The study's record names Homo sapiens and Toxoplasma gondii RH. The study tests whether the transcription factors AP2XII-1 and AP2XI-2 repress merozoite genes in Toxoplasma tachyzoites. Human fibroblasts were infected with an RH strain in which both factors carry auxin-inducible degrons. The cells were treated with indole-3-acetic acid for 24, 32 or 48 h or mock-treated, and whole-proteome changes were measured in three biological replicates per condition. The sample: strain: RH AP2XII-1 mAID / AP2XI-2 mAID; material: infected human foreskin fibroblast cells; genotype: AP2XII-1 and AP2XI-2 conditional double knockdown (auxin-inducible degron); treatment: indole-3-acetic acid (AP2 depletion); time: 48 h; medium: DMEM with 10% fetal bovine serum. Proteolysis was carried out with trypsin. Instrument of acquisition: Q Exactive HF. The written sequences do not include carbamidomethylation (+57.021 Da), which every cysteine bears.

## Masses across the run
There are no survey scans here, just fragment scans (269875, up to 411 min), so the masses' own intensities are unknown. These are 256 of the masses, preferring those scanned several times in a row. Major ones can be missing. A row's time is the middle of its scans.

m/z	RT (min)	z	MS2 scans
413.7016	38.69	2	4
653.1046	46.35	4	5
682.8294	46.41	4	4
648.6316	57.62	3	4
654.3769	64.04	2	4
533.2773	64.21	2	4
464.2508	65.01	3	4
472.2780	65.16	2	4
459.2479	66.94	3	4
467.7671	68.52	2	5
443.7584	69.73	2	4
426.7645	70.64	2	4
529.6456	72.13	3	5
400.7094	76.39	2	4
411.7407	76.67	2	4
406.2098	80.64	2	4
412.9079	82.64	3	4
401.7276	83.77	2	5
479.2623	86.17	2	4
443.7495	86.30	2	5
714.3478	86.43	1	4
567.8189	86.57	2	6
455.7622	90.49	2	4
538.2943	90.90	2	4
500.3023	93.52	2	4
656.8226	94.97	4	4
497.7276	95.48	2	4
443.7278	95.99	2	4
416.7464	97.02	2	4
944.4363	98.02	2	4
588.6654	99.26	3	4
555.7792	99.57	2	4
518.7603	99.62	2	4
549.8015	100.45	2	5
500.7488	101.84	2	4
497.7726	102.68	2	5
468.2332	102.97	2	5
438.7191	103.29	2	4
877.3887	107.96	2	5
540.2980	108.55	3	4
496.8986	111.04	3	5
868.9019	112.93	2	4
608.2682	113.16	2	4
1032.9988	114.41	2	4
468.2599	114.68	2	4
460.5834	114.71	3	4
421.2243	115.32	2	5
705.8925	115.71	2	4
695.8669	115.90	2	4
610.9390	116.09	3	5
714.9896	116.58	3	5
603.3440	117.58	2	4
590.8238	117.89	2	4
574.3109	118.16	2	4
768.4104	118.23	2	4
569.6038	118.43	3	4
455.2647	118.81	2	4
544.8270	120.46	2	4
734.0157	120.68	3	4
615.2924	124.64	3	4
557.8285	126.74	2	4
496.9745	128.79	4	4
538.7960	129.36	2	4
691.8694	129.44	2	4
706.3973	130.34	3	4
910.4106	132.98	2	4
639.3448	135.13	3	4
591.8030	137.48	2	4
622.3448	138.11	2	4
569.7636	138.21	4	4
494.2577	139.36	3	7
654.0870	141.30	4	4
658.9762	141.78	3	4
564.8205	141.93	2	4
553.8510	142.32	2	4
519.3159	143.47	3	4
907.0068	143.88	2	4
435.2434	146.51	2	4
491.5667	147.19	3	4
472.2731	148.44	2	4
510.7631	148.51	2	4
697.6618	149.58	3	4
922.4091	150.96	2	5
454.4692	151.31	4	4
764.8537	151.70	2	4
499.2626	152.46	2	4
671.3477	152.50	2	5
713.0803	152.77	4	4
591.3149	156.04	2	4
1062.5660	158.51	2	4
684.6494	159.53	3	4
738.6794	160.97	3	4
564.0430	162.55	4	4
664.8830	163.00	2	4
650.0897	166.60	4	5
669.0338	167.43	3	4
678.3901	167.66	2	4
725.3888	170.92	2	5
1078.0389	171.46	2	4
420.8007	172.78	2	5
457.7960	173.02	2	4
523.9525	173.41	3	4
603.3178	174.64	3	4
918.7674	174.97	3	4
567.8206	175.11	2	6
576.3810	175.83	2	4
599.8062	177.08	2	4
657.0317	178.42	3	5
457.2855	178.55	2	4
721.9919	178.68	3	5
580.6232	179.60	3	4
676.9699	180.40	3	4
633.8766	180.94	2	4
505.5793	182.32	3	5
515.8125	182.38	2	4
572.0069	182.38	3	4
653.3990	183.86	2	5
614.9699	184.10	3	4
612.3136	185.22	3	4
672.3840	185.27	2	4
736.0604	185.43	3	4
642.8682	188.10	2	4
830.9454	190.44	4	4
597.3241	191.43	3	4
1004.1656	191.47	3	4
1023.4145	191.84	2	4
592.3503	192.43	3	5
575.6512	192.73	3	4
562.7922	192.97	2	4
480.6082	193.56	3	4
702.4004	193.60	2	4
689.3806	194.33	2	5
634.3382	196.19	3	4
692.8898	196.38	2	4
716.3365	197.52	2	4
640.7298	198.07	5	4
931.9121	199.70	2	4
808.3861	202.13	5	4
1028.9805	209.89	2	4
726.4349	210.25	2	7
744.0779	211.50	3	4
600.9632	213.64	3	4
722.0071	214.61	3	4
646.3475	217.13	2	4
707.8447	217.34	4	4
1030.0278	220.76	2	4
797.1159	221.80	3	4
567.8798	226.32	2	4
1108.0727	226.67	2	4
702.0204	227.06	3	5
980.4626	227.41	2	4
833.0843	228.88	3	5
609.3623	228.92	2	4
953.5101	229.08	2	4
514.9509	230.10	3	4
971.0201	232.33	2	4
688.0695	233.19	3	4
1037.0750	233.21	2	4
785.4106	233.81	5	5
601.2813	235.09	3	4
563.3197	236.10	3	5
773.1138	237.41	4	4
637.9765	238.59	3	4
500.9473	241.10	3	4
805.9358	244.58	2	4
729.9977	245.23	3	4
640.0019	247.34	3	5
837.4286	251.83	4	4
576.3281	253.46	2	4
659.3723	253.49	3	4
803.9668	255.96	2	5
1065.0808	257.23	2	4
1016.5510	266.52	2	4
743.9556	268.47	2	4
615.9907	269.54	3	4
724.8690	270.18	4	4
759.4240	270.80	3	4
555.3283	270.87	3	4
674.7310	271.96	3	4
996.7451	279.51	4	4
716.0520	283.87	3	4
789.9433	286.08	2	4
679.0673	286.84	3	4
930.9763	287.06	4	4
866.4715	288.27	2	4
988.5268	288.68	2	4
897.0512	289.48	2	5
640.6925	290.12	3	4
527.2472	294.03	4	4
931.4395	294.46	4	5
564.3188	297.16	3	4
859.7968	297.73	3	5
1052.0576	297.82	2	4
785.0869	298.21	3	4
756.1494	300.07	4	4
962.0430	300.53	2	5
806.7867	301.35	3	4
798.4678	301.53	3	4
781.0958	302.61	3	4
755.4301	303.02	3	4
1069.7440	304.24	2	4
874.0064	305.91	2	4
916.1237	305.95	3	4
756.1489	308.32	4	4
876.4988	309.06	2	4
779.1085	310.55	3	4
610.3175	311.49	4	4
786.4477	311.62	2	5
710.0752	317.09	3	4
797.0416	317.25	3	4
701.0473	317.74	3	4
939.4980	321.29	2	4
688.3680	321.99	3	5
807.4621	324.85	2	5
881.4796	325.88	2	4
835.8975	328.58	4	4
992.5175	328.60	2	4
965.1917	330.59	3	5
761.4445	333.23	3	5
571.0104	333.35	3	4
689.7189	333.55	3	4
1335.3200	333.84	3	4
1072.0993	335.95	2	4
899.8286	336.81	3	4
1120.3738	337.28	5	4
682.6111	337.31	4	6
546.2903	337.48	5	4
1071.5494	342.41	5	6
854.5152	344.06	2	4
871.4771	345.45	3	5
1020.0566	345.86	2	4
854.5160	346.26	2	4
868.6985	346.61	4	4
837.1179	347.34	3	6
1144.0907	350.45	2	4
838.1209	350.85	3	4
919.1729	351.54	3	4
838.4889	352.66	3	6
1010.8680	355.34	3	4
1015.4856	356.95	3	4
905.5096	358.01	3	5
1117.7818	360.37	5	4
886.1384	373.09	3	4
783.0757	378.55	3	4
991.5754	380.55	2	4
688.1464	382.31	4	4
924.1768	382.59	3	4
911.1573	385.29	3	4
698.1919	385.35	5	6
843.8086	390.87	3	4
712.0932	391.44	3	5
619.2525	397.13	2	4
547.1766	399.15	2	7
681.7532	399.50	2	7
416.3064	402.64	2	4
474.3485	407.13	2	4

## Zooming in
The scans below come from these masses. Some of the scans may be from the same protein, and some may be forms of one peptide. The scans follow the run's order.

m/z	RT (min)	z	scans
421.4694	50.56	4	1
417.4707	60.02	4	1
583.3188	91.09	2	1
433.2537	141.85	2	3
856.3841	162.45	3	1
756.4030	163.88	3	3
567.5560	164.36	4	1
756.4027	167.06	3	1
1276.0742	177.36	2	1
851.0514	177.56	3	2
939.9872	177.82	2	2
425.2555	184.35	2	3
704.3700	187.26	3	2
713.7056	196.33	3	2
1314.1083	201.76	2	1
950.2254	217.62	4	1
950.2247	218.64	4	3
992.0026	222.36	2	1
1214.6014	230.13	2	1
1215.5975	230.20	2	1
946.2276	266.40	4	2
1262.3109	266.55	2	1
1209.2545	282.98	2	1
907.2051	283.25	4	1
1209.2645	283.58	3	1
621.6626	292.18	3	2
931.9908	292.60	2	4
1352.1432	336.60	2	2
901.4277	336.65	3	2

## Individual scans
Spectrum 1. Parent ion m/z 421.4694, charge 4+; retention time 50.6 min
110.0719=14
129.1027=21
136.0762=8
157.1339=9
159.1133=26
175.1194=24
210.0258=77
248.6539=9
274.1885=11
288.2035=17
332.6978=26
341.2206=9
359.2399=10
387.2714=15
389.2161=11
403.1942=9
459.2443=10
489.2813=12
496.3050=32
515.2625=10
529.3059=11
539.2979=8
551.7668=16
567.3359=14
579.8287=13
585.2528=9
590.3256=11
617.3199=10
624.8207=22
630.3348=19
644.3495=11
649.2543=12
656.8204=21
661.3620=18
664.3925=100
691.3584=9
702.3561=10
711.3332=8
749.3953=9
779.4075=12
Interpretation: SVAIKEEM[+15.9949]DPAHIAR, probability 0.99
Source protein: Anonymous antigen-1 (TGVEG_312630, A0A125YHE8, Toxoplasma gondii)
Assignments: 664.39 [y6], 496.31 [y4], 159.11 [a2], 332.70 [y6(2+)], 175.12 [y1], 624.82 [y11-CH4SO(2+)], 656.82 [y11(2+)], 567.34 [y5], 110.07 [Imm-H], 779.41 [y7], 359.24 [y3], 248.65 [y4(2+)]

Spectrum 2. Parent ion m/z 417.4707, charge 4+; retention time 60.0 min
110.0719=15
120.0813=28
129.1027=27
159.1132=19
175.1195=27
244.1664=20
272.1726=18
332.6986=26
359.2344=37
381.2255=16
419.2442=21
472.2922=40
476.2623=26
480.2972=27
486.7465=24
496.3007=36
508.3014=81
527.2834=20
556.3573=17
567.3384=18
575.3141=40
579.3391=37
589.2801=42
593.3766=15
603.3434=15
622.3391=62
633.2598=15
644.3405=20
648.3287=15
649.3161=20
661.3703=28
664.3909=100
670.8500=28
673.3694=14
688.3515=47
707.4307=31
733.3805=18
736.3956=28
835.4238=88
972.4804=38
Compared with scan 1, this peptide measures about 15.99 Da lighter. Recurring here: that scan's y1, y4, y5, y6 and y6(2+).
Interpretation: SVAIKEEMDPAHIAR, probability 0.90
Source protein: Anonymous antigen-1 (TGVEG_312630, A0A125YHE8, Toxoplasma gondii)
Assignments: 664.39 [y6], 496.30 [y4], 175.12 [y1], 332.70 [y6(2+)], 419.24 [PAHI internal], 527.28 [y14(3+)], 159.11 [a2], 567.34 [y5], 110.07 [Imm-H]

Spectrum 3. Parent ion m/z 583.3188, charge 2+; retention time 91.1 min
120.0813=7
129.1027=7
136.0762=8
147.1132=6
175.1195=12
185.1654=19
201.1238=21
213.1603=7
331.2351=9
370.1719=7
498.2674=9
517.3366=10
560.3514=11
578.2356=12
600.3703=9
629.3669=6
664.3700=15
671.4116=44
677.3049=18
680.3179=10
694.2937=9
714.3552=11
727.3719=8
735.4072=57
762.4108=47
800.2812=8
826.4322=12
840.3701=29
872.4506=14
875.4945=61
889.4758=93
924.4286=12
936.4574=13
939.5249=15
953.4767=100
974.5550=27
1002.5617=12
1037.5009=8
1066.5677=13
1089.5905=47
Interpretation: VLW[+31.9898]AM[+15.9949]SVAIK, probability 0.90
Source protein: Anonymous antigen-1 (TGVEG_312630, A0A125YHE8, Toxoplasma gondii)
Assignments: 953.48 [y8], 889.48 [y8-CH4SO], 735.41 [y7], 671.41 [y7-CH4SO], 185.17 [a2], 664.37 [y6], 936.46 [y8-NH3], 1066.57 [y9], 1002.56 [y9-CH4SO], 517.34 [y5], 600.37 [y6-CH4SO], 331.24 [y3], 213.16 [b2], 129.10 [y1-H2O], 147.11 [y1]

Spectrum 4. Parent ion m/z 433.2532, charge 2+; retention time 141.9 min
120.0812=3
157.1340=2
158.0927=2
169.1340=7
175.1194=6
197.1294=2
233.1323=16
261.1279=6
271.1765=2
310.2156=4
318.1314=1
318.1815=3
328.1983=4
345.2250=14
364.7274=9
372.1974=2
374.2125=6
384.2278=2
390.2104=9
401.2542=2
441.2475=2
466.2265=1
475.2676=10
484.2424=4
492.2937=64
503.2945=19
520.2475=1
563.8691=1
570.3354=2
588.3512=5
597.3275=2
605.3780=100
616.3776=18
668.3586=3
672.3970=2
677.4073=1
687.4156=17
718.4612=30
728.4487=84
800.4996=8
Interpretation: M[+15.9949]LLFGLR, probability 0.99
Source protein: Anonymous antigen-1 (TGVEG_312630, A0A125YHE8, Toxoplasma gondii)
Assignments: 605.38 [y5], 492.29 [y4], 718.46 [y6], 233.13 [a2], 345.23 [y3], 475.27 [y4-NH3], 175.12 [y1], 261.13 [b2], 374.21 [b3], 588.35 [y5-NH3], 310.22 [b3-CH4SO], 328.20 [y3-NH3], 318.18 [LFG internal], 120.08 [Imm-F], 158.09 [y1-NH3], 401.25 [parent-CH4SO(2+)], 197.13 [b2-CH4SO], 271.18 [y2-NH3]

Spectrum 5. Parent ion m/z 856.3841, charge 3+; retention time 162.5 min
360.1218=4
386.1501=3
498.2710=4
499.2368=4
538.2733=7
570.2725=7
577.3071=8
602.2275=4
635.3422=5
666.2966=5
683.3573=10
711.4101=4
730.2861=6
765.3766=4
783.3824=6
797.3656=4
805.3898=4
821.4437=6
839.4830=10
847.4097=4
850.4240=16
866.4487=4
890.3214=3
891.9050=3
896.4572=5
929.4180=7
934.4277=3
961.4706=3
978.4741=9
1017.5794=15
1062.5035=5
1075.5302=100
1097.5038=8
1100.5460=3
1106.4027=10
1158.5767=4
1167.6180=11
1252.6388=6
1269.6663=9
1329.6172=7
Interpretation: YM[+15.9949]AGYQCTDATTLPQCIALMDK, probability 0.90
Source protein: Anonymous antigen-1 (TGVEG_312630, A0A125YHE8, Toxoplasma gondii)
Assignments: 1075.53 [y9], 850.42 [y7], 1106.40 [b9], 683.36 [PQCIAL internal], 978.47 [y8], 577.31 [y5], 538.27 [y9(2+)], 570.27 [PQCIA internal], 730.29 [b6], 602.23 [b5], 499.24 [LPQC internal], 386.15 [PQC internal], 890.32 [b7]

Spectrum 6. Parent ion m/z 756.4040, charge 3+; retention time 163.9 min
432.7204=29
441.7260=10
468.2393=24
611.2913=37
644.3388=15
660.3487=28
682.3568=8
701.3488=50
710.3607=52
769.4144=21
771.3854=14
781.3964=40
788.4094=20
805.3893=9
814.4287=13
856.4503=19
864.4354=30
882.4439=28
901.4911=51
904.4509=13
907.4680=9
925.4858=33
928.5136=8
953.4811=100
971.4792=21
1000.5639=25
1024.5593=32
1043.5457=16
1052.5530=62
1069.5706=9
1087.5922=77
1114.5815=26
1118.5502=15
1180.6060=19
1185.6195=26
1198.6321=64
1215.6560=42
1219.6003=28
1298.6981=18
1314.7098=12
Interpretation: RNPDAGVATAVQSVIQHQTFK, probability 0.99
Source protein: Anonymous antigen-1 (TGVEG_312630, A0A125YHE8, Toxoplasma gondii)
Assignments: 953.48 [b10], 1087.59 [y9], 1198.63 [y10-NH3], 1052.55 [b11], 710.36 [b7], 901.49 [y7], 1215.66 [y10], 781.40 [b8], 611.29 [b6], 925.49 [a10], 1024.56 [a11], 864.44 [b9-H2O], 432.72 [b9-H2O(2+)], 660.35 [y5], 882.44 [b9], 1000.56 [y8], 468.24 [b10-H2O(2+)], 788.41 [y6], 1180.61 [b12], 771.39 [y6-NH3], 1314.71 [y11], 441.73 [b9(2+)]

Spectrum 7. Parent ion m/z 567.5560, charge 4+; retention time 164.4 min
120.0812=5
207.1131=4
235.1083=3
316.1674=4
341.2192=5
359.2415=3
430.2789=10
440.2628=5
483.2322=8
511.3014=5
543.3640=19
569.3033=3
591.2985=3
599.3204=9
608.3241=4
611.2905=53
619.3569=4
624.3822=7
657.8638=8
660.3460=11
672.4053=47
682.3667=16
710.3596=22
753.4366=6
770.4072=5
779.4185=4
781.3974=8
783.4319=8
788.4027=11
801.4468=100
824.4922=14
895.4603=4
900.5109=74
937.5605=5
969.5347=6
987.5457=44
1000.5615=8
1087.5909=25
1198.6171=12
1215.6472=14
Same neutral mass as scan 6, in a different charge state and at about the same time. Recurring here: scan 6's b6, b7, b8, y5, y6, y8, y9 and y10.
Interpretation: RNPDAGVATAVQSVIQHQTFK, probability 0.99
Source protein: Anonymous antigen-1 (TGVEG_312630, A0A125YHE8, Toxoplasma gondii)
Assignments: 611.29 [b6], 1087.59 [y9], 710.36 [b7], 682.37 [a7], 1215.65 [y10], 1198.62 [y10-NH3], 788.40 [y6], 660.35 [y5], 599.32 [y10-H2O(2+)], 657.86 [y11(2+)], 1000.56 [y8], 483.23 [b4], 781.40 [b8], 341.22 [VIQ internal], 120.08 [Imm-F], 779.42 [y14(2+)], 608.32 [y10(2+)]

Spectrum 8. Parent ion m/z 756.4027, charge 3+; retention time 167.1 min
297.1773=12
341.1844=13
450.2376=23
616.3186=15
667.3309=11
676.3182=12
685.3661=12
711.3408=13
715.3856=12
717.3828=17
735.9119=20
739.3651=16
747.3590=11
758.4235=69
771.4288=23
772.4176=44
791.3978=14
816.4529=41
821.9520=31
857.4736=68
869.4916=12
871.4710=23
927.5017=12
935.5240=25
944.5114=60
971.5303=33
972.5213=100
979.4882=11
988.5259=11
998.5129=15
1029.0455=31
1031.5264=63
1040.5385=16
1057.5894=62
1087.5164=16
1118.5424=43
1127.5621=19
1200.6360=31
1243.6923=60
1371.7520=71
Interpretation: NPDAGVATAVQSVIQHQTFKR, probability 0.99
Source protein: Anonymous antigen-1 (TGVEG_312630, A0A125YHE8, Toxoplasma gondii)
Assignments: 1371.75 [y11], 857.47 [y15(2+)], 1057.59 [y8], 944.51 [y7], 1243.69 [y10], 816.45 [y6], 821.95 [y14(2+)], 935.52 [y17(2+)], 771.43 [y13(2+)], 735.91 [y12(2+)]

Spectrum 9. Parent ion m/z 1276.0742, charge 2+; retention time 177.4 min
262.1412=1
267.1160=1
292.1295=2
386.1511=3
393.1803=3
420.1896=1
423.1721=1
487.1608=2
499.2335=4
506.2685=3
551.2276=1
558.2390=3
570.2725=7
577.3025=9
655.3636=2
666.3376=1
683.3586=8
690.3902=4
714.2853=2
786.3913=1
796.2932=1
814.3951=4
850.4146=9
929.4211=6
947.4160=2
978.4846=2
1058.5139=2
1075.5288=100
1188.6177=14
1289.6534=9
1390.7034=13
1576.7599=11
Compared with scan 5, this peptide measures about 16.00 Da lighter. Shared peaks include scan 5's y5, y7, y8 and y9. Shifted by that mass: that scan's b6 to 714.29.
Interpretation: YMAGYQCTDATTLPQCIALMDK, probability 0.99
Source protein: Anonymous antigen-1 (TGVEG_312630, A0A125YHE8, Toxoplasma gondii)
Assignments: 1075.53 [y9], 1188.62 [y10], 1390.70 [y12], 1576.76 [y14], 577.30 [y5], 1289.65 [y11], 850.41 [y7], 683.36 [PQCIAL internal], 570.27 [PQCIA internal], 499.23 [LPQC internal], 690.39 [y6], 506.27 [y4], 386.15 [PQC internal], 393.18 [y3], 1058.51 [y9-NH3], 714.29 [b6], 292.13 [YQ internal], 978.48 [y8], 423.17 [b4], 267.12 [a2], 420.19 [AGYQ internal], 262.14 [y2]

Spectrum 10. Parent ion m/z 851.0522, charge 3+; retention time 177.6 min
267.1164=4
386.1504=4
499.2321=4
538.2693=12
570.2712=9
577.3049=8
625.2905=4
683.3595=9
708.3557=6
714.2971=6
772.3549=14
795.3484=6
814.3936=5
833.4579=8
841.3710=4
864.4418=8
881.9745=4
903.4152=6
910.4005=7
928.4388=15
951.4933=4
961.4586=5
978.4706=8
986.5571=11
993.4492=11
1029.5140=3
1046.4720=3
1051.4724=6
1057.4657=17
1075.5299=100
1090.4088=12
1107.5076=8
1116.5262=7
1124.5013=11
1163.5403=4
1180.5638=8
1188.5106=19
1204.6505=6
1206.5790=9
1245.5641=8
Same neutral mass as scan 9, at another charge and at about the same time. Recurring here: scan 9's b6, y5, y8 and y9.
Interpretation: YMAGYQCTDATTLPQCIALMDK, probability 0.60
Source protein: Anonymous antigen-1 (TGVEG_312630, A0A125YHE8, Toxoplasma gondii), if the peptide is right
Assignments: 1075.53 [y9], 538.27 [y9(2+)], 1090.41 [b9], 683.36 [PQCIAL internal], 570.27 [PQCIA internal], 978.47 [y8], 577.30 [y5], 714.30 [b6], 961.46 [y8-NH3], 386.15 [PQC internal], 499.23 [LPQC internal], 267.12 [a2]

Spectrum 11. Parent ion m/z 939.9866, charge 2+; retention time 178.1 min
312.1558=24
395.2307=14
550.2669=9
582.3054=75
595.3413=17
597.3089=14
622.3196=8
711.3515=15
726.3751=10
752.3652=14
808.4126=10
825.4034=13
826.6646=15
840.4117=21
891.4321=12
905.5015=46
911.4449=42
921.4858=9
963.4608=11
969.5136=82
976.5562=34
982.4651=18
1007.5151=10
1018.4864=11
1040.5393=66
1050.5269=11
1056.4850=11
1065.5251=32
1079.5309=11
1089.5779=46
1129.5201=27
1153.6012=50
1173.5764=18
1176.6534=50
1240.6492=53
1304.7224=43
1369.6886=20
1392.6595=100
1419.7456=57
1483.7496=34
Interpretation: AGAPVDGASLAGGM[+15.9949]LSIFTK, probability 0.90
Source protein: Anonymous antigen-1 (TGVEG_312630, A0A125YHE8, Toxoplasma gondii)
Assignments: 969.51 [y9], 1040.54 [y10], 1419.75 [y15-CH4SO], 1240.65 [y12], 1176.65 [y12-CH4SO], 1304.72 [y14-CH4SO], 1483.75 [y15], 312.16 [PVD internal], 595.34 [y5], 395.23 [y3], 550.27 [b7-H2O]

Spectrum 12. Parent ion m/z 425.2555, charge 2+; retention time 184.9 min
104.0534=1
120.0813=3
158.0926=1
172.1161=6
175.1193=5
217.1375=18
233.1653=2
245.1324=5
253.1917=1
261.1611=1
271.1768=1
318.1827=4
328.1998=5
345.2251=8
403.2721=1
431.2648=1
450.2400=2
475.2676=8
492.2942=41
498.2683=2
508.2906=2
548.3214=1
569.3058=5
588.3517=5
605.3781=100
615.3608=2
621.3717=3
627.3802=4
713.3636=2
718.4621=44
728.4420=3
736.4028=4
Against scan 4, the neutral mass is about 16.00 Da lighter. Recurring here: scan 4's y1, y3, y4, y5 and y6. Moved by the same mass: scan 4's b2 to 245.13.
Interpretation: MLLFGLR, probability 0.98
Source protein: Anonymous antigen-1 (TGVEG_312630, A0A125YHE8, Toxoplasma gondii)
Assignments: 605.38 [y5], 718.46 [y6], 492.29 [y4], 217.14 [a2], 475.27 [y4-NH3], 345.23 [y3], 175.12 [y1], 245.13 [b2], 328.20 [y3-NH3], 588.35 [y5-NH3], 318.18 [LFG internal], 120.08 [Imm-F], 233.17 [LF-CO internal], 104.05 [Imm-M], 431.26 [LLFG internal], 271.18 [y2-NH3], 158.09 [y1-NH3], 261.16 [LF internal]

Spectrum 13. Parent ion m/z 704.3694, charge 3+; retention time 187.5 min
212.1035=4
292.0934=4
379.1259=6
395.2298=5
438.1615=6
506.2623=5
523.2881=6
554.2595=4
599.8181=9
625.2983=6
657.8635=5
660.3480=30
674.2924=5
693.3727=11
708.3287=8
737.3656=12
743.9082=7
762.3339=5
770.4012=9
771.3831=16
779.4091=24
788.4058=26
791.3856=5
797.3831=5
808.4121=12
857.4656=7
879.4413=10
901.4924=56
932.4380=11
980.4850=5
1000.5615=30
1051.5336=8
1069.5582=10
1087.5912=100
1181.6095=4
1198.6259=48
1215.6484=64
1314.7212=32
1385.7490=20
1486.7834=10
Compared with scan 8, the neutral mass is about 156.10 Da lighter. Shifted by that mass: scan 8's y6 to 660.35 (y5 here), y7 to 788.41 (y6 here), y8 to 901.49 (y7 here), y10 to 1087.59 (y9 here), y11 to 1215.65 (y10 here).
Interpretation: NPDAGVATAVQSVIQHQTFK, probability 0.99
Source protein: Anonymous antigen-1 (TGVEG_312630, A0A125YHE8, Toxoplasma gondii)
Assignments: 1087.59 [y9], 1215.65 [y10], 901.49 [y7], 1198.63 [y10-NH3], 1314.72 [y11], 1000.56 [y8], 660.35 [y5], 788.41 [y6], 1385.75 [y12], 771.38 [y6-NH3], 693.37 [y12(2+)], 599.82 [y10-NH3(2+)], 770.40 [y6-H2O], 708.33 [b8-H2O], 857.47 [y16(2+)], 743.91 [y13(2+)], 438.16 [b5-NH3], 523.29 [y4], 625.30 [b7], 657.86 [y11(2+)], 797.38 [b9], 395.23 [y3], 506.26 [y4-NH3], 554.26 [b6], 212.10 [b2]

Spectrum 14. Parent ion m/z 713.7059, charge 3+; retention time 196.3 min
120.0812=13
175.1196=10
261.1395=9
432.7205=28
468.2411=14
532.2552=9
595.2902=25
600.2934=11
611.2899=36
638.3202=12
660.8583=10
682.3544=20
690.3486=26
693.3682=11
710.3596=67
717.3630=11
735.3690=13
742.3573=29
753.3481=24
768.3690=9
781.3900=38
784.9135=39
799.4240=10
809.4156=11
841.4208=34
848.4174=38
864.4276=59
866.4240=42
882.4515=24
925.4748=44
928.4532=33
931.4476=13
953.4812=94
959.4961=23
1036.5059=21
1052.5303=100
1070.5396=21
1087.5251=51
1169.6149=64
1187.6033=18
Relative to scan 6, this peptide measures about 128.09 Da lighter. Shared peaks include scan 6's b6, b7, b8, b9, b10 and b11. Moved by the same mass: that scan's y5 to 532.26 (y4 here), y9 to 959.50 (y8 here).
Interpretation: RNPDAGVATAVQSVIQHQTF, probability 0.90
Source protein: Anonymous antigen-1 (TGVEG_312630, A0A125YHE8, Toxoplasma gondii)
Assignments: 1052.53 [b11], 953.48 [b10], 710.36 [b7], 1169.61 [y10-NH3], 864.43 [b9-H2O], 784.91 [y15-NH3(2+)], 781.39 [b8], 611.29 [b6], 432.72 [b9-H2O(2+)], 882.45 [b9], 959.50 [y8], 1070.54 [y9-NH3], 468.24 [b10-H2O(2+)], 120.08 [Imm-F], 532.26 [y4]

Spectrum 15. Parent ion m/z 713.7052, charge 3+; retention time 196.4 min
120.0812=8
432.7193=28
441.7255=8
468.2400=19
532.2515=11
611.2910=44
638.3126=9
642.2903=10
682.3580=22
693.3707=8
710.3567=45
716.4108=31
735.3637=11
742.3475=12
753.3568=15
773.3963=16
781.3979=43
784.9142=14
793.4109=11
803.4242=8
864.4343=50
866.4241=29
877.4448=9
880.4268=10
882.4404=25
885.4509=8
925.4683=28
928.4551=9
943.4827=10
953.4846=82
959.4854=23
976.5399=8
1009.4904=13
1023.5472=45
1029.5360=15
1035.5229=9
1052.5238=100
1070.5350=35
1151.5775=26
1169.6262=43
The same precursor as scan 14 and at about the same time. Shared peaks include scan 14's b6, b7, b8, b9, b10, y4 and y8.
Interpretation: RNPDAGVATAVQSVIQHQTF, probability 0.90
Source protein: Anonymous antigen-1 (TGVEG_312630, A0A125YHE8, Toxoplasma gondii)
Assignments: 953.48 [b10], 864.43 [b9-H2O], 710.36 [b7], 611.29 [b6], 781.40 [b8], 1070.54 [y9-NH3], 432.72 [b9-H2O(2+)], 882.44 [b9], 959.49 [y8], 468.24 [b10-H2O(2+)], 773.40 [y6], 784.91 [y15-NH3(2+)], 793.41 [y15(2+)], 532.25 [y4], 642.29 [y5-H2O], 1035.52 [b11-NH3], 877.44 [y17-H2O(2+)], 441.73 [b9(2+)], 120.08 [Imm-F]

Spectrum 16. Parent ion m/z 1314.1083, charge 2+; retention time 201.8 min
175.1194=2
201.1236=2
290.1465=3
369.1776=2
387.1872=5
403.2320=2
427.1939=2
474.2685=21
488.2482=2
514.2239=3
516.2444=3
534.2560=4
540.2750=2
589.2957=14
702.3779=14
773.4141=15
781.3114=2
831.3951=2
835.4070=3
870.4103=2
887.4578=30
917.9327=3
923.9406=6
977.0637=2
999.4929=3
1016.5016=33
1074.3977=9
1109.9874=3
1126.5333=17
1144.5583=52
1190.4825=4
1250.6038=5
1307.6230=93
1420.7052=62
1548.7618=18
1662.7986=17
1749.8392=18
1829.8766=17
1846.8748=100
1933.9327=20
Interpretation: SLADFCSPSNQLYQENALDALDR, probability 0.99
Source protein: Anonymous antigen-1 (TGVEG_312630, A0A125YHE8, Toxoplasma gondii)
Assignments: 1846.87 [y16], 1307.62 [y11], 1420.71 [y12], 1144.56 [y10], 1016.50 [y9], 887.46 [y8], 474.27 [y4], 1933.93 [y17], 1548.76 [y13], 1749.84 [y15], 1829.88 [y16-NH3], 1662.80 [y14], 773.41 [y7], 589.30 [y5], 702.38 [y6], 923.94 [y16(2+)], 387.19 [b4], 534.26 [b5], 1190.48 [b11-NH3], 516.24 [b5-H2O], 290.15 [y2], 175.12 [y1], 427.19 [PSNQ internal], 403.23 [y3], 781.31 [b7], 540.28 [PSNQL internal], 201.12 [b2], 369.18 [b4-H2O]

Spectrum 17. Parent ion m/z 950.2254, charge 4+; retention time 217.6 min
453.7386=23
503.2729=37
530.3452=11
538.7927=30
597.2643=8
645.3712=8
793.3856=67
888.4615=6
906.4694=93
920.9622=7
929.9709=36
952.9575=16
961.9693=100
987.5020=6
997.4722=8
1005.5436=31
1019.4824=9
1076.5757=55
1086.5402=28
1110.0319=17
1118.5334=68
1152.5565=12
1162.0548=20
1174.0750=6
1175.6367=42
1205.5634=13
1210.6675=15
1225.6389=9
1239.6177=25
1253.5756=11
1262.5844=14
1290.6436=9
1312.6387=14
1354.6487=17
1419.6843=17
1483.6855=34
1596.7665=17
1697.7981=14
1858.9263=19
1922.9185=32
Interpretation: VHSEGSPVIVAVVNSSPTDPQTIEDSM[+15.9949]NFVDNLKR, probability 0.98
Source protein: Anonymous antigen-1 (TGVEG_312630, A0A125YHE8, Toxoplasma gondii)
Assignments: 961.97 [y16(2+)], 906.47 [b9], 1118.53 [y19(2+)], 793.39 [b8], 1076.58 [b11], 1175.64 [b12], 503.27 [b10(2+)], 929.97 [b19-NH3(2+)], 1483.69 [y12], 1922.92 [y16], 1005.54 [b10], 538.79 [b11(2+)], 1086.54 [y19-CH4SO(2+)], 1239.62 [y10], 453.74 [b9(2+)], 1162.05 [y20(2+)], 1858.93 [b19-NH3], 1110.03 [y19-NH3(2+)], 1354.65 [y11], 1419.68 [y12-CH4SO], 1596.77 [y13], 952.96 [y16-H2O(2+)], 1262.58 [y22(2+)], 1205.56 [y21(2+)], 1253.58 [y22-H2O(2+)], 530.35 [y4], 1019.48 [y17(2+)], 1290.64 [y11-CH4SO], 597.26 [b6], 645.37 [y5], 888.46 [b9-H2O]

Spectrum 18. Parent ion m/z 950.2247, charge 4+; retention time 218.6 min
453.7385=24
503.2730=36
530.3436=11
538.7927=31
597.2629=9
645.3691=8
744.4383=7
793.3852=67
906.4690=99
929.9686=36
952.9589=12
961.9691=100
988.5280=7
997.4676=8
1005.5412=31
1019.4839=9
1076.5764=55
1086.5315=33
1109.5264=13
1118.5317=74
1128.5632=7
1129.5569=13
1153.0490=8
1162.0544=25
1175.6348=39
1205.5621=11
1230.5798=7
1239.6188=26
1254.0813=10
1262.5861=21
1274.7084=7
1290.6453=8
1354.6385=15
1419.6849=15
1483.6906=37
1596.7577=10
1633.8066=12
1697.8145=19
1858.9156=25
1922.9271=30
Same precursor as scan 17. Recurring here: scan 17's y13, y16, y16(2+), y17(2+), y19(2+), y20(2+), y21(2+) and y22(2+).
Interpretation: VHSEGSPVIVAVVNSSPTDPQTIEDSM[+15.9949]NFVDNLKR, probability 0.99
Source protein: Anonymous antigen-1 (TGVEG_312630, A0A125YHE8, Toxoplasma gondii)
Assignments: 961.97 [y16(2+)], 906.47 [b9], 1118.53 [y19(2+)], 793.39 [b8], 1076.58 [b11], 1175.63 [b12], 1483.69 [y12], 503.27 [b10(2+)], 929.97 [b19-NH3(2+)], 1086.53 [y19-CH4SO(2+)], 1005.54 [b10], 538.79 [b11(2+)], 1922.93 [y16], 1239.62 [y10], 1858.92 [b19-NH3], 1162.05 [y20(2+)], 453.74 [b9(2+)], 1262.59 [y22(2+)], 1697.81 [y14], 1354.64 [y11], 1419.68 [y12-CH4SO], 1109.53 [y19-H2O(2+)], 952.96 [y16-H2O(2+)], 1205.56 [y21(2+)], 530.34 [y4], 1596.76 [y13], 1254.08 [y22-NH3(2+)], 597.26 [b6], 1019.48 [y17(2+)], 1153.05 [y20-H2O(2+)], 1290.65 [y11-CH4SO], 645.37 [y5], 744.44 [y6], 988.53 [y8-NH3], 1274.71 [b13], 1230.58 [y22-CH4SO(2+)]

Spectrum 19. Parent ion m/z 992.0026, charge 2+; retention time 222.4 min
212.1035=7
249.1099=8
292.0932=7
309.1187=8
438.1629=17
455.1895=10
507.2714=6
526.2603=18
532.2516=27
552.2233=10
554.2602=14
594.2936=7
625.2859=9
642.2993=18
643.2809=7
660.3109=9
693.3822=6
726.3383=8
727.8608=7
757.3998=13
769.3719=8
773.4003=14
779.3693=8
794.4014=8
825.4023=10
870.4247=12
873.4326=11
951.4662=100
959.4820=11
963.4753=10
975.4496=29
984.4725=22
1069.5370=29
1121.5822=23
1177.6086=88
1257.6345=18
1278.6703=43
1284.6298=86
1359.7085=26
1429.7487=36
Relative to scan 13, this peptide measures about 128.10 Da lighter. Recurring here: that scan's b2, b6 and b7. Moved by the same mass: scan 13's y5 to 532.25 (y4 here), y6 to 660.31 (y5 here), y7 to 773.40 (y6 here), y9 to 959.48 (y8 here), y12 to 1257.63 (y11 here).
Interpretation: NPDAGVATAVQSVIQHQTF, probability 0.99
Source protein: Anonymous antigen-1 (TGVEG_312630, A0A125YHE8, Toxoplasma gondii)
Assignments: 1429.75 [y13], 1069.54 [y9-H2O], 532.25 [y4], 642.30 [y5-H2O], 1257.63 [y11], 526.26 [a6], 438.16 [b5-NH3], 554.26 [b6], 773.40 [y6], 959.48 [y8], 455.19 [b5], 660.31 [y5], 625.29 [b7], 726.34 [b8], 779.37 [b9-H2O], 309.12 [b3-H2O], 212.10 [b2], 643.28 [y5-NH3], 507.27 [IQHQ internal]

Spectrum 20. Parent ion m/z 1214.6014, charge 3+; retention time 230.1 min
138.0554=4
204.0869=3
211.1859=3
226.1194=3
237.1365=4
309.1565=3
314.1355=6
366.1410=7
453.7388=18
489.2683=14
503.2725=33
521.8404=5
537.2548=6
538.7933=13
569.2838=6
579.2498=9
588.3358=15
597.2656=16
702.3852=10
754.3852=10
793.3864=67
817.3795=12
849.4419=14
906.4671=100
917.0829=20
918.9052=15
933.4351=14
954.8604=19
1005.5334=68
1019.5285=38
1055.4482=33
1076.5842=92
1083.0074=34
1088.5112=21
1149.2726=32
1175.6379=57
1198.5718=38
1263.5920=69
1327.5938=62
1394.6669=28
Against scan 18, the neutral mass is about 156.09 Da lighter. Shared peaks include that scan's b8, b9, b9(2+), b10, b10(2+), b11, b11(2+) and b12. Moved by the same mass: that scan's y12 to 1327.59 (y11 here).
Interpretation: VHSEGSPVIVAVVNSSPTDPQTIEDSM[+15.9949]NFVDNLK, probability 0.90
Source protein: Anonymous antigen-1 (TGVEG_312630, A0A125YHE8, Toxoplasma gondii)
Assignments: 906.47 [b9], 1076.58 [b11], 1263.59 [y11-CH4SO], 1005.53 [b10], 793.39 [b8], 1327.59 [y11], 1175.64 [b12], 503.27 [b10(2+)], 453.74 [b9(2+)], 597.27 [b6], 588.34 [y5], 489.27 [y4], 849.44 [y7], 538.79 [b11(2+)], 579.25 [b6-H2O], 314.14 [PTD internal], 237.14 [b2], 226.12 [PQ internal]

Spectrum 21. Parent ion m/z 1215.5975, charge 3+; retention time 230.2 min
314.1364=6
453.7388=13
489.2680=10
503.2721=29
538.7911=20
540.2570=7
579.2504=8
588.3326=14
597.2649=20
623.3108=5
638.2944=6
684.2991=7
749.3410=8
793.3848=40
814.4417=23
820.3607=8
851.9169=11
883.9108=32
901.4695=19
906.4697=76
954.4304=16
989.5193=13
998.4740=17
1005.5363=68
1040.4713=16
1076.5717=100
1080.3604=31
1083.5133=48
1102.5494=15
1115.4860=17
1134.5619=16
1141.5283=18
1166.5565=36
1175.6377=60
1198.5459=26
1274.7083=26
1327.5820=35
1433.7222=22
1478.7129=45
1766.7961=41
Interpretation: VHSEGSPVIVAVVNSSPTDPQTIEDSM[+15.9949]NFVDNLK at M+3, probability 0.75 or VHSEGSPVIVAVVN[+0.9840]SSPTDPQTIEDSM[+15.9949]NFVDNLK at M+2, probability 0.10
Source protein: Anonymous antigen-1 (TGVEG_312630, A0A125YHE8, Toxoplasma gondii)
Assignments under the best match: 1076.57 [b11], 906.47 [b9], 1005.54 [b10], 1175.64 [b12], 1083.51 [y9], 793.38 [b8], 1327.58 [y11], 883.91 [y15(2+)], 503.27 [b10(2+)], 1274.71 [b13], 1198.55 [y10], 538.79 [b11(2+)], 597.26 [b6], 1040.47 [y18(2+)], 588.33 [y5], 453.74 [b9(2+)], 851.92 [y15-CH4SO(2+)], 489.27 [y4], 579.25 [b6-H2O], 314.14 [PTD internal]

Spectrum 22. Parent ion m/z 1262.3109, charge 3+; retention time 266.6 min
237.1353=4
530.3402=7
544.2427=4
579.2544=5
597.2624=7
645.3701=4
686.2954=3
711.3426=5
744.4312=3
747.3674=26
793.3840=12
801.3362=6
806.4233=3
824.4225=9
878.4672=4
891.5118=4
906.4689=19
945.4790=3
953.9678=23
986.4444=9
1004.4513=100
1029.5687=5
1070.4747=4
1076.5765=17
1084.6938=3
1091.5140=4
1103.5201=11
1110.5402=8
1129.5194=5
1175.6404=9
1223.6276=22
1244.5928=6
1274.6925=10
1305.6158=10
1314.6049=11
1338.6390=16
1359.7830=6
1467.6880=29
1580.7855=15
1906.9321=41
Interpretation: VHSEGSPVIVAVVNSSPTDPQTIEDSMNFVDNLKR at M+3, probability 0.85
Source protein: Anonymous antigen-1 (TGVEG_312630, A0A125YHE8, Toxoplasma gondii)
Assignments: 1906.93 [y16], 1467.69 [y12], 953.97 [y16(2+)], 1223.63 [y10], 906.47 [b9], 1076.58 [b11], 1338.64 [y11], 1580.79 [y13], 793.38 [b8], 1274.69 [b13], 1175.64 [b12], 1110.54 [y19(2+)], 530.34 [y4], 597.26 [b6], 579.25 [b6-H2O], 878.47 [a9], 645.37 [y5], 891.51 [y7], 237.14 [b2], 744.43 [y6]

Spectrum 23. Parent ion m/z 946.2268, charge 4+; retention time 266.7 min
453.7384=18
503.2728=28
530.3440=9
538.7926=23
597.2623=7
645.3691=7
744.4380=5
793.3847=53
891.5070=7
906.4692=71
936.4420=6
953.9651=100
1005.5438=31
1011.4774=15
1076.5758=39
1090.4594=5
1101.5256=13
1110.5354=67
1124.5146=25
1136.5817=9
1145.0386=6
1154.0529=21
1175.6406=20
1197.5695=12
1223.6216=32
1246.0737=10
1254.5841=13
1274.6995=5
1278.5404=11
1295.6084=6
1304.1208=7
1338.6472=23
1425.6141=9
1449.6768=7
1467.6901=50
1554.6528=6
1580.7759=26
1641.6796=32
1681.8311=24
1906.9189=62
Against scan 18, this peptide measures about 15.99 Da lighter. Recurring here: scan 18's b10(2+), b11, b11(2+), b12, b13, y4, y5 and y6. Moved by the same mass: that scan's y10 to 1223.62, y11 to 1338.65, y12 to 1467.69, y13 to 1580.78, y14 to 1681.83.
Interpretation: VHSEGSPVIVAVVNSSPTDPQTIEDSMNFVDNLKR, probability 0.99
Source protein: Anonymous antigen-1 (TGVEG_312630, A0A125YHE8, Toxoplasma gondii)
Assignments: 953.97 [y16(2+)], 906.47 [b9], 1110.54 [y19(2+)], 1906.92 [y16], 793.38 [b8], 1467.69 [y12], 1076.58 [b11], 1223.62 [y10], 1005.54 [b10], 503.27 [b10(2+)], 1580.78 [y13], 1681.83 [y14], 1338.65 [y11], 538.79 [b11(2+)], 1154.05 [y20(2+)], 1175.64 [b12], 453.74 [b9(2+)], 1011.48 [y17(2+)], 1101.53 [y19-H2O(2+)], 1254.58 [y22(2+)], 1197.57 [y21(2+)], 1246.07 [y22-NH3(2+)], 530.34 [y4], 1136.58 [y9], 597.26 [b6], 1304.12 [y23(2+)], 1449.68 [y12-H2O], 645.37 [y5], 891.51 [y7], 1145.04 [y20-H2O(2+)], 1295.61 [y23-NH3(2+)], 744.44 [y6], 1274.70 [b13]

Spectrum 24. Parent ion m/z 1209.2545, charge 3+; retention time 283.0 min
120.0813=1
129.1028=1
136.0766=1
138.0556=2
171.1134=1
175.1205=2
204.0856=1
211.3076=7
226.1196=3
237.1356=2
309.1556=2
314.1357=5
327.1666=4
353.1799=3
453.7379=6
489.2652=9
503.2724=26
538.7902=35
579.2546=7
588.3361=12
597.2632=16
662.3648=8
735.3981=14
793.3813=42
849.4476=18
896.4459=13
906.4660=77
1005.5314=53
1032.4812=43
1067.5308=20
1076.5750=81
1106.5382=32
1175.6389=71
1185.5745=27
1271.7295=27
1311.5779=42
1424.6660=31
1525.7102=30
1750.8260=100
Compared with scan 20, this peptide measures about 16.04 Da lighter. Shared peaks include scan 20's b10, b10(2+), b11, b11(2+), b12, y4, y5 and y7. Moved by the same mass: that scan's y11 to 1311.58.
Interpretation: VHSEGSPVIVAVVNSSPTDPQTIEDSMNFVDNLK, probability 0.90
Source protein: Anonymous antigen-1 (TGVEG_312630, A0A125YHE8, Toxoplasma gondii)
Assignments: 1750.83 [y15], 1076.58 [b11], 906.47 [b9], 1175.64 [b12], 1005.53 [b10], 1032.48 [y18(2+)], 793.38 [b8], 1311.58 [y11], 538.79 [b11(2+)], 1424.67 [y12], 1525.71 [y13], 503.27 [b10(2+)], 1067.53 [y9], 849.45 [y7], 597.26 [b6], 735.40 [y6], 588.34 [y5], 489.27 [y4], 579.25 [b6-H2O], 453.74 [b9(2+)], 314.14 [PTD internal], 327.17 [PQT internal], 226.12 [PQ internal], 237.14 [b2], 309.16 [PQT-H2O internal], 171.11 [VA internal], 120.08 [Imm-F], 129.10 [y1-H2O]

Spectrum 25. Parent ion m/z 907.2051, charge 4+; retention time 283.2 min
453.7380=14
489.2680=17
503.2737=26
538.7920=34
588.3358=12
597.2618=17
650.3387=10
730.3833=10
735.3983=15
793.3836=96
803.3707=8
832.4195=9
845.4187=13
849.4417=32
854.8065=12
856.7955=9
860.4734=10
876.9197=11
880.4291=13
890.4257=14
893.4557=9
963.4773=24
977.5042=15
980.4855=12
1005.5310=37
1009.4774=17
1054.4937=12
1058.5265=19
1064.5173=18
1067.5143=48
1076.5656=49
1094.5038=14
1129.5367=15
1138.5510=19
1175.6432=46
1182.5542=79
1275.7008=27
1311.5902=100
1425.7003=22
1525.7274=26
Same neutral mass as scan 24, in a different charge state and at about the same time. The peaks in common include scan 24's b12, y4, y5, y6, y7, y9, y11 and y13.
Interpretation: VHSEGSPVIVAVVNSSPTDPQTIEDSMNFVDNLK, probability 0.90
Source protein: Anonymous antigen-1 (TGVEG_312630, A0A125YHE8, Toxoplasma gondii)
Assignments: 1311.59 [y11], 793.38 [b8], 1182.55 [y10], 1076.57 [b11], 1067.51 [y9], 1175.64 [b12], 1005.53 [b10], 538.79 [b11(2+)], 849.44 [y7], 1525.73 [y13], 503.27 [b10(2+)], 597.26 [b6], 489.27 [y4], 735.40 [y6], 453.74 [b9(2+)], 980.49 [y8], 588.34 [y5], 832.42 [y7-NH3]

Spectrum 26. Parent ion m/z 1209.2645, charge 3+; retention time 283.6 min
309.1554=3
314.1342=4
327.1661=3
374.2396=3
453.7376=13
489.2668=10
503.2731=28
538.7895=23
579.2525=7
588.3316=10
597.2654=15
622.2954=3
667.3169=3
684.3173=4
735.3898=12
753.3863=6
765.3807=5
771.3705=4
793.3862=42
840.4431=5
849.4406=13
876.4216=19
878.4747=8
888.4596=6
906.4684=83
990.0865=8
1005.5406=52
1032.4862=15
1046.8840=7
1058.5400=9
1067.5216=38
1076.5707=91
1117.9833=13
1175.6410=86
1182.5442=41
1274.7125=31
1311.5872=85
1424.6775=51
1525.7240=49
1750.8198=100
The same neutral mass as scan 25, in a different charge state and at about the same time. Shared peaks include scan 25's b12, y4, y5, y7, y9, y10, y11 and y13.
Interpretation: VHSEGSPVIVAVVNSSPTDPQTIEDSMNFVDNLK, probability 0.99
Source protein: Anonymous antigen-1 (TGVEG_312630, A0A125YHE8, Toxoplasma gondii)
Assignments: 1750.82 [y15], 1076.57 [b11], 1175.64 [b12], 1311.59 [y11], 906.47 [b9], 1005.54 [b10], 1424.68 [y12], 1525.72 [y13], 793.39 [b8], 1182.54 [y10], 1067.52 [y9], 1274.71 [b13], 503.27 [b10(2+)], 538.79 [b11(2+)], 1032.49 [y18(2+)], 597.27 [b6], 453.74 [b9(2+)], 849.44 [y7], 489.27 [y4], 588.33 [y5], 878.47 [a9], 579.25 [b6-H2O], 888.46 [b9-H2O], 684.32 [PQTIED internal], 314.13 [PTD internal], 374.24 [y3], 327.17 [PQT internal], 309.16 [PQT-H2O internal]

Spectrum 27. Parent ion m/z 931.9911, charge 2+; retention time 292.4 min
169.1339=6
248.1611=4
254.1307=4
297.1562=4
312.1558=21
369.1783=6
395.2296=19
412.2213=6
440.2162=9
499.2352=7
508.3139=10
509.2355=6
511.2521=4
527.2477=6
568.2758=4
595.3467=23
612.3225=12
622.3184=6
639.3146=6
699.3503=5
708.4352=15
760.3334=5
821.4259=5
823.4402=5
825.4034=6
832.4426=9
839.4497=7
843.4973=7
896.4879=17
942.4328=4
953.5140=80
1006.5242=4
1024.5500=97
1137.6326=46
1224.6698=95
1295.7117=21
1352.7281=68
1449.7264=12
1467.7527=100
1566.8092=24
Compared with scan 11, the neutral mass is about 15.99 Da lighter. Shared peaks include scan 11's y3 and y5. Moved by the same mass: scan 11's y9 to 953.51, y10 to 1024.55, y12 to 1224.67, y15 to 1467.75.
Interpretation: AGAPVDGASLAGGMLSIFTK, probability 0.99
Source protein: Anonymous antigen-1 (TGVEG_312630, A0A125YHE8, Toxoplasma gondii)
Assignments: 1467.75 [y15], 1024.55 [y10], 1224.67 [y12], 953.51 [y9], 1352.73 [y14], 1137.63 [y11], 1566.81 [y16], 595.35 [y5], 1295.71 [y13], 312.16 [PVD internal], 395.23 [y3], 896.49 [y8], 708.44 [y6], 508.31 [y4], 440.22 [PVDGA internal], 832.44 [y17(2+)], 639.31 [b8], 527.25 [PVDGAS internal], 369.18 [PVDG internal], 823.44 [y17-H2O(2+)], 568.28 [b7], 297.16 [b4], 248.16 [y2], 511.25 [b6]

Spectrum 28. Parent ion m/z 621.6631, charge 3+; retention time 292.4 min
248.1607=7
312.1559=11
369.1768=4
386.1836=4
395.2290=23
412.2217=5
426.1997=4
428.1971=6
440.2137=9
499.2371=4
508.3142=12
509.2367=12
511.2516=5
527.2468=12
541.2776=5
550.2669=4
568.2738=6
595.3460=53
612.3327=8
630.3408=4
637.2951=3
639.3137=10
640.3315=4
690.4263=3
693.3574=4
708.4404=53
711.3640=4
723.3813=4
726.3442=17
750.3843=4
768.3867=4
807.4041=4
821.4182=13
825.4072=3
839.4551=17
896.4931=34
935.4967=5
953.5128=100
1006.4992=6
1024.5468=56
The same neutral mass as scan 27, in a different charge state and at about the same time. Shared peaks include that scan's b8, y2, y3, y4, y5, y8, y9 and y10.
Interpretation: AGAPVDGASLAGGMLSIFTK, probability 0.99
Source protein: Anonymous antigen-1 (TGVEG_312630, A0A125YHE8, Toxoplasma gondii)
Assignments: 953.51 [y9], 1024.55 [y10], 595.35 [y5], 896.49 [y8], 395.23 [y3], 726.34 [b9], 821.42 [b10-H2O], 527.25 [PVDGAS internal], 508.31 [y4], 312.16 [PVD internal], 639.31 [b8], 440.21 [PVDGA internal], 248.16 [y2], 568.27 [b7], 1006.50 [b13-H2O], 935.50 [y9-H2O], 511.25 [b6], 369.18 [PVDG internal], 550.27 [b7-H2O], 690.43 [y6-H2O]

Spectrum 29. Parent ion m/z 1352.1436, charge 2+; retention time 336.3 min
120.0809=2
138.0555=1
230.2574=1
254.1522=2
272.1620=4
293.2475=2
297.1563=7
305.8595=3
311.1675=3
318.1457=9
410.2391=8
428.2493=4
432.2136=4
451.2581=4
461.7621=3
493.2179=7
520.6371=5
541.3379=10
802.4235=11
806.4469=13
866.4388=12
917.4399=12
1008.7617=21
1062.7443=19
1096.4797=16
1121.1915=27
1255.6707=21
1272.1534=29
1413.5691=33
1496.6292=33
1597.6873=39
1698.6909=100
Interpretation: GVLSAIQTAVTTFSDDDDLM[+15.9949]LCASR at M+1, probability 0.90
Source protein: Anonymous antigen-1 (TGVEG_312630, A0A125YHE8, Toxoplasma gondii)
Assignments: 1597.69 [y14-CH4SO], 1413.57 [y12], 1496.63 [y13-CH4SO], 1096.48 [y9], 866.44 [y7], 802.42 [y7-CH4SO], 541.34 [b6], 410.24 [b5-H2O], 493.22 [y4], 428.25 [b5], 120.08 [Imm-F]

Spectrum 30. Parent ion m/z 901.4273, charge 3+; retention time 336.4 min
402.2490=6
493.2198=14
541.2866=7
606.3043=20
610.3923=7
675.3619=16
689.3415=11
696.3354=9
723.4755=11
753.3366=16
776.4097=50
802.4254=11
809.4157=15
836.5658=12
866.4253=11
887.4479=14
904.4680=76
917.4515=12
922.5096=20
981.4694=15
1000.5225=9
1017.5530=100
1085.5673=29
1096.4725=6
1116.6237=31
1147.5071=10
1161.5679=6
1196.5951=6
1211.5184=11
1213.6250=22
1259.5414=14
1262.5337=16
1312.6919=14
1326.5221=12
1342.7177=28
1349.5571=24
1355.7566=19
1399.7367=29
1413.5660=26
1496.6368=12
Interpretation: GVLSAIQTAVTTFSDDDDLM[+15.9949]LCASR, probability 0.90
Source protein: Anonymous antigen-1 (TGVEG_312630, A0A125YHE8, Toxoplasma gondii)
Assignments: 1413.57 [y12], 606.30 [y5], 753.34 [y6], 1262.53 [y11-CH4SO], 493.22 [y4], 1496.64 [y13-CH4SO], 917.45 [y8-CH4SO], 1326.52 [y11], 1211.52 [y10], 802.43 [y7-CH4SO], 689.34 [y6-CH4SO], 866.43 [y7], 1147.51 [y10-CH4SO], 1096.47 [y9]
Further peaks fit a co-eluting peptide: TKAPLVLIAEDFGPEVLQTCIINR [z=3] - 402.25 [y3], 610.39 [b6], 675.36 [y5], 723.48 [b7], 776.41 [y6], 836.57 [b8], 904.47 [y7], 1017.55 [y8], 1116.62 [y9], 1342.72 [y11], 1355.76 [b13], 1399.74 [y12]

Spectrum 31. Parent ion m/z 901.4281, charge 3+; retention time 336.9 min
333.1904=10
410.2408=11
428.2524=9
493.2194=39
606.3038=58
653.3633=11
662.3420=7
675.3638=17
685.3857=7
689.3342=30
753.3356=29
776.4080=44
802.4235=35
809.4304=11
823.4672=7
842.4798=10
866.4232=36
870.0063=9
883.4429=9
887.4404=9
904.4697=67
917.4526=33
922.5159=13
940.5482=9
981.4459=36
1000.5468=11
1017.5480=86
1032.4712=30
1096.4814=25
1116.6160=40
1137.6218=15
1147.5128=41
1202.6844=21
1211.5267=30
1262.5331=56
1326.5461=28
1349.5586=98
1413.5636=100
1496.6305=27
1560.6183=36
Same precursor as scan 30. The peaks in common include that scan's y4, y5, y6, y7, y9, y10, y11 and y12.
Interpretation: GVLSAIQTAVTTFSDDDDLM[+15.9949]LCASR, probability 0.99
Source protein: Anonymous antigen-1 (TGVEG_312630, A0A125YHE8, Toxoplasma gondii)
Assignments: 1413.56 [y12], 1349.56 [y12-CH4SO], 606.30 [y5], 1262.53 [y11-CH4SO], 1147.51 [y10-CH4SO], 493.22 [y4], 1560.62 [y13], 981.45 [y8], 866.42 [y7], 802.42 [y7-CH4SO], 917.45 [y8-CH4SO], 1211.53 [y10], 753.34 [y6], 1326.55 [y11], 1496.63 [y13-CH4SO], 1096.48 [y9], 410.24 [b5-H2O], 333.19 [y3], 940.55 [b10], 428.25 [b5], 823.47 [b9-H2O]
Further peaks fit a co-eluting peptide: TKAPLVLIAEDFGPEVLQTCIINR [z=3] - 675.36 [y5], 776.41 [y6], 904.47 [y7], 1017.55 [y8], 1116.62 [y9]

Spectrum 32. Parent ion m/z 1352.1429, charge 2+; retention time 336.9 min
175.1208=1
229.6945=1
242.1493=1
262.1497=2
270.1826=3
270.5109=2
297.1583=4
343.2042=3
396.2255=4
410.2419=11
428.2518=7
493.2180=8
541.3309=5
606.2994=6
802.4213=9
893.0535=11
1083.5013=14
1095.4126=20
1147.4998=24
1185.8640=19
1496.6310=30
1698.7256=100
Interpretation: GVLSAIQTAVTTFSDDDDLM[+15.9949]LCASR at M+1, probability 0.90
Source protein: Anonymous antigen-1 (TGVEG_312630, A0A125YHE8, Toxoplasma gondii)
Assignments: 1698.73 [y15-CH4SO], 1496.63 [y13-CH4SO], 1147.50 [y10-CH4SO], 410.24 [b5-H2O], 802.42 [y7-CH4SO], 493.22 [y4], 428.25 [b5], 606.30 [y5], 541.33 [b6], 270.18 [b3], 262.15 [y2], 175.12 [y1]

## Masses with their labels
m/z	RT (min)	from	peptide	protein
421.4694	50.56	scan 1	SVAIKEEM[+15.9949]DPAHIAR	Anonymous antigen-1 (A0A125YHE8)
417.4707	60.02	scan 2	SVAIKEEMDPAHIAR	Anonymous antigen-1 (A0A125YHE8)
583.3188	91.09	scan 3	VLW[+31.9898]AM[+15.9949]SVAIK	Anonymous antigen-1 (A0A125YHE8)
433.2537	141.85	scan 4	M[+15.9949]LLFGLR	Anonymous antigen-1 (A0A125YHE8)
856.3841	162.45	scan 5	YM[+15.9949]AGYQCTDATTLPQCIALMDK	Anonymous antigen-1 (A0A125YHE8)
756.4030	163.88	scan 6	RNPDAGVATAVQSVIQHQTFK	Anonymous antigen-1 (A0A125YHE8)
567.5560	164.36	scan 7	RNPDAGVATAVQSVIQHQTFK	Anonymous antigen-1 (A0A125YHE8)
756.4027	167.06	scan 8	NPDAGVATAVQSVIQHQTFKR	Anonymous antigen-1 (A0A125YHE8)
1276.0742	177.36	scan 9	YMAGYQCTDATTLPQCIALMDK	Anonymous antigen-1 (A0A125YHE8)
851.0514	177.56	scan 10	YMAGYQCTDATTLPQCIALMDK (uncertain)	Anonymous antigen-1 (A0A125YHE8), if the peptide is right
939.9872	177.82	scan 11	AGAPVDGASLAGGM[+15.9949]LSIFTK	Anonymous antigen-1 (A0A125YHE8)
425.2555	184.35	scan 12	MLLFGLR	Anonymous antigen-1 (A0A125YHE8)
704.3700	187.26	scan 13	NPDAGVATAVQSVIQHQTFK	Anonymous antigen-1 (A0A125YHE8)
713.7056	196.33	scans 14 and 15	RNPDAGVATAVQSVIQHQTF	Anonymous antigen-1 (A0A125YHE8)
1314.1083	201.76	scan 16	SLADFCSPSNQLYQENALDALDR	Anonymous antigen-1 (A0A125YHE8)
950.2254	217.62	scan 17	VHSEGSPVIVAVVNSSPTDPQTIEDSM[+15.9949]NFVDNLKR	Anonymous antigen-1 (A0A125YHE8)
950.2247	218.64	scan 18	VHSEGSPVIVAVVNSSPTDPQTIEDSM[+15.9949]NFVDNLKR	Anonymous antigen-1 (A0A125YHE8)
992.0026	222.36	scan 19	NPDAGVATAVQSVIQHQTF	Anonymous antigen-1 (A0A125YHE8)
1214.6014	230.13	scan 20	VHSEGSPVIVAVVNSSPTDPQTIEDSM[+15.9949]NFVDNLK	Anonymous antigen-1 (A0A125YHE8)
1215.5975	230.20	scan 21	VHSEGSPVIVAVVNSSPTDPQTIEDSM[+15.9949]NFVDNLK at M+3 (uncertain)	Anonymous antigen-1 (A0A125YHE8)
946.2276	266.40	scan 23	VHSEGSPVIVAVVNSSPTDPQTIEDSMNFVDNLKR	Anonymous antigen-1 (A0A125YHE8)
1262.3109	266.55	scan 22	VHSEGSPVIVAVVNSSPTDPQTIEDSMNFVDNLKR at M+3	Anonymous antigen-1 (A0A125YHE8)
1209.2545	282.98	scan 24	VHSEGSPVIVAVVNSSPTDPQTIEDSMNFVDNLK	Anonymous antigen-1 (A0A125YHE8)
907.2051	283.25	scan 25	VHSEGSPVIVAVVNSSPTDPQTIEDSMNFVDNLK	Anonymous antigen-1 (A0A125YHE8)
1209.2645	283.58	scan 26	VHSEGSPVIVAVVNSSPTDPQTIEDSMNFVDNLK	Anonymous antigen-1 (A0A125YHE8)
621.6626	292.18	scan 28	AGAPVDGASLAGGMLSIFTK	Anonymous antigen-1 (A0A125YHE8)
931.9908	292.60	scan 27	AGAPVDGASLAGGMLSIFTK	Anonymous antigen-1 (A0A125YHE8)
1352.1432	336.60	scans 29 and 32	GVLSAIQTAVTTFSDDDDLM[+15.9949]LCASR at M+1	Anonymous antigen-1 (A0A125YHE8)
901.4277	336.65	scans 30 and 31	GVLSAIQTAVTTFSDDDDLM[+15.9949]LCASR	Anonymous antigen-1 (A0A125YHE8)

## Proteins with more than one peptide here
- Scans 1, 2, 3, 4, 5, 6, 7, 8, 9, 11, 12, 13, 14, 15, 16, 17, 18, 19, 20, 21, 22, 23, 24, 25, 26, 27, 28, 29, 30, 31 and 32: 14 peptides of Anonymous antigen-1 (TGVEG_312630, A0A125YHE8, Toxoplasma gondii). These scans cover residues 8-159 and 223-244 of its 2639 residues. Scan 10 may belong here too.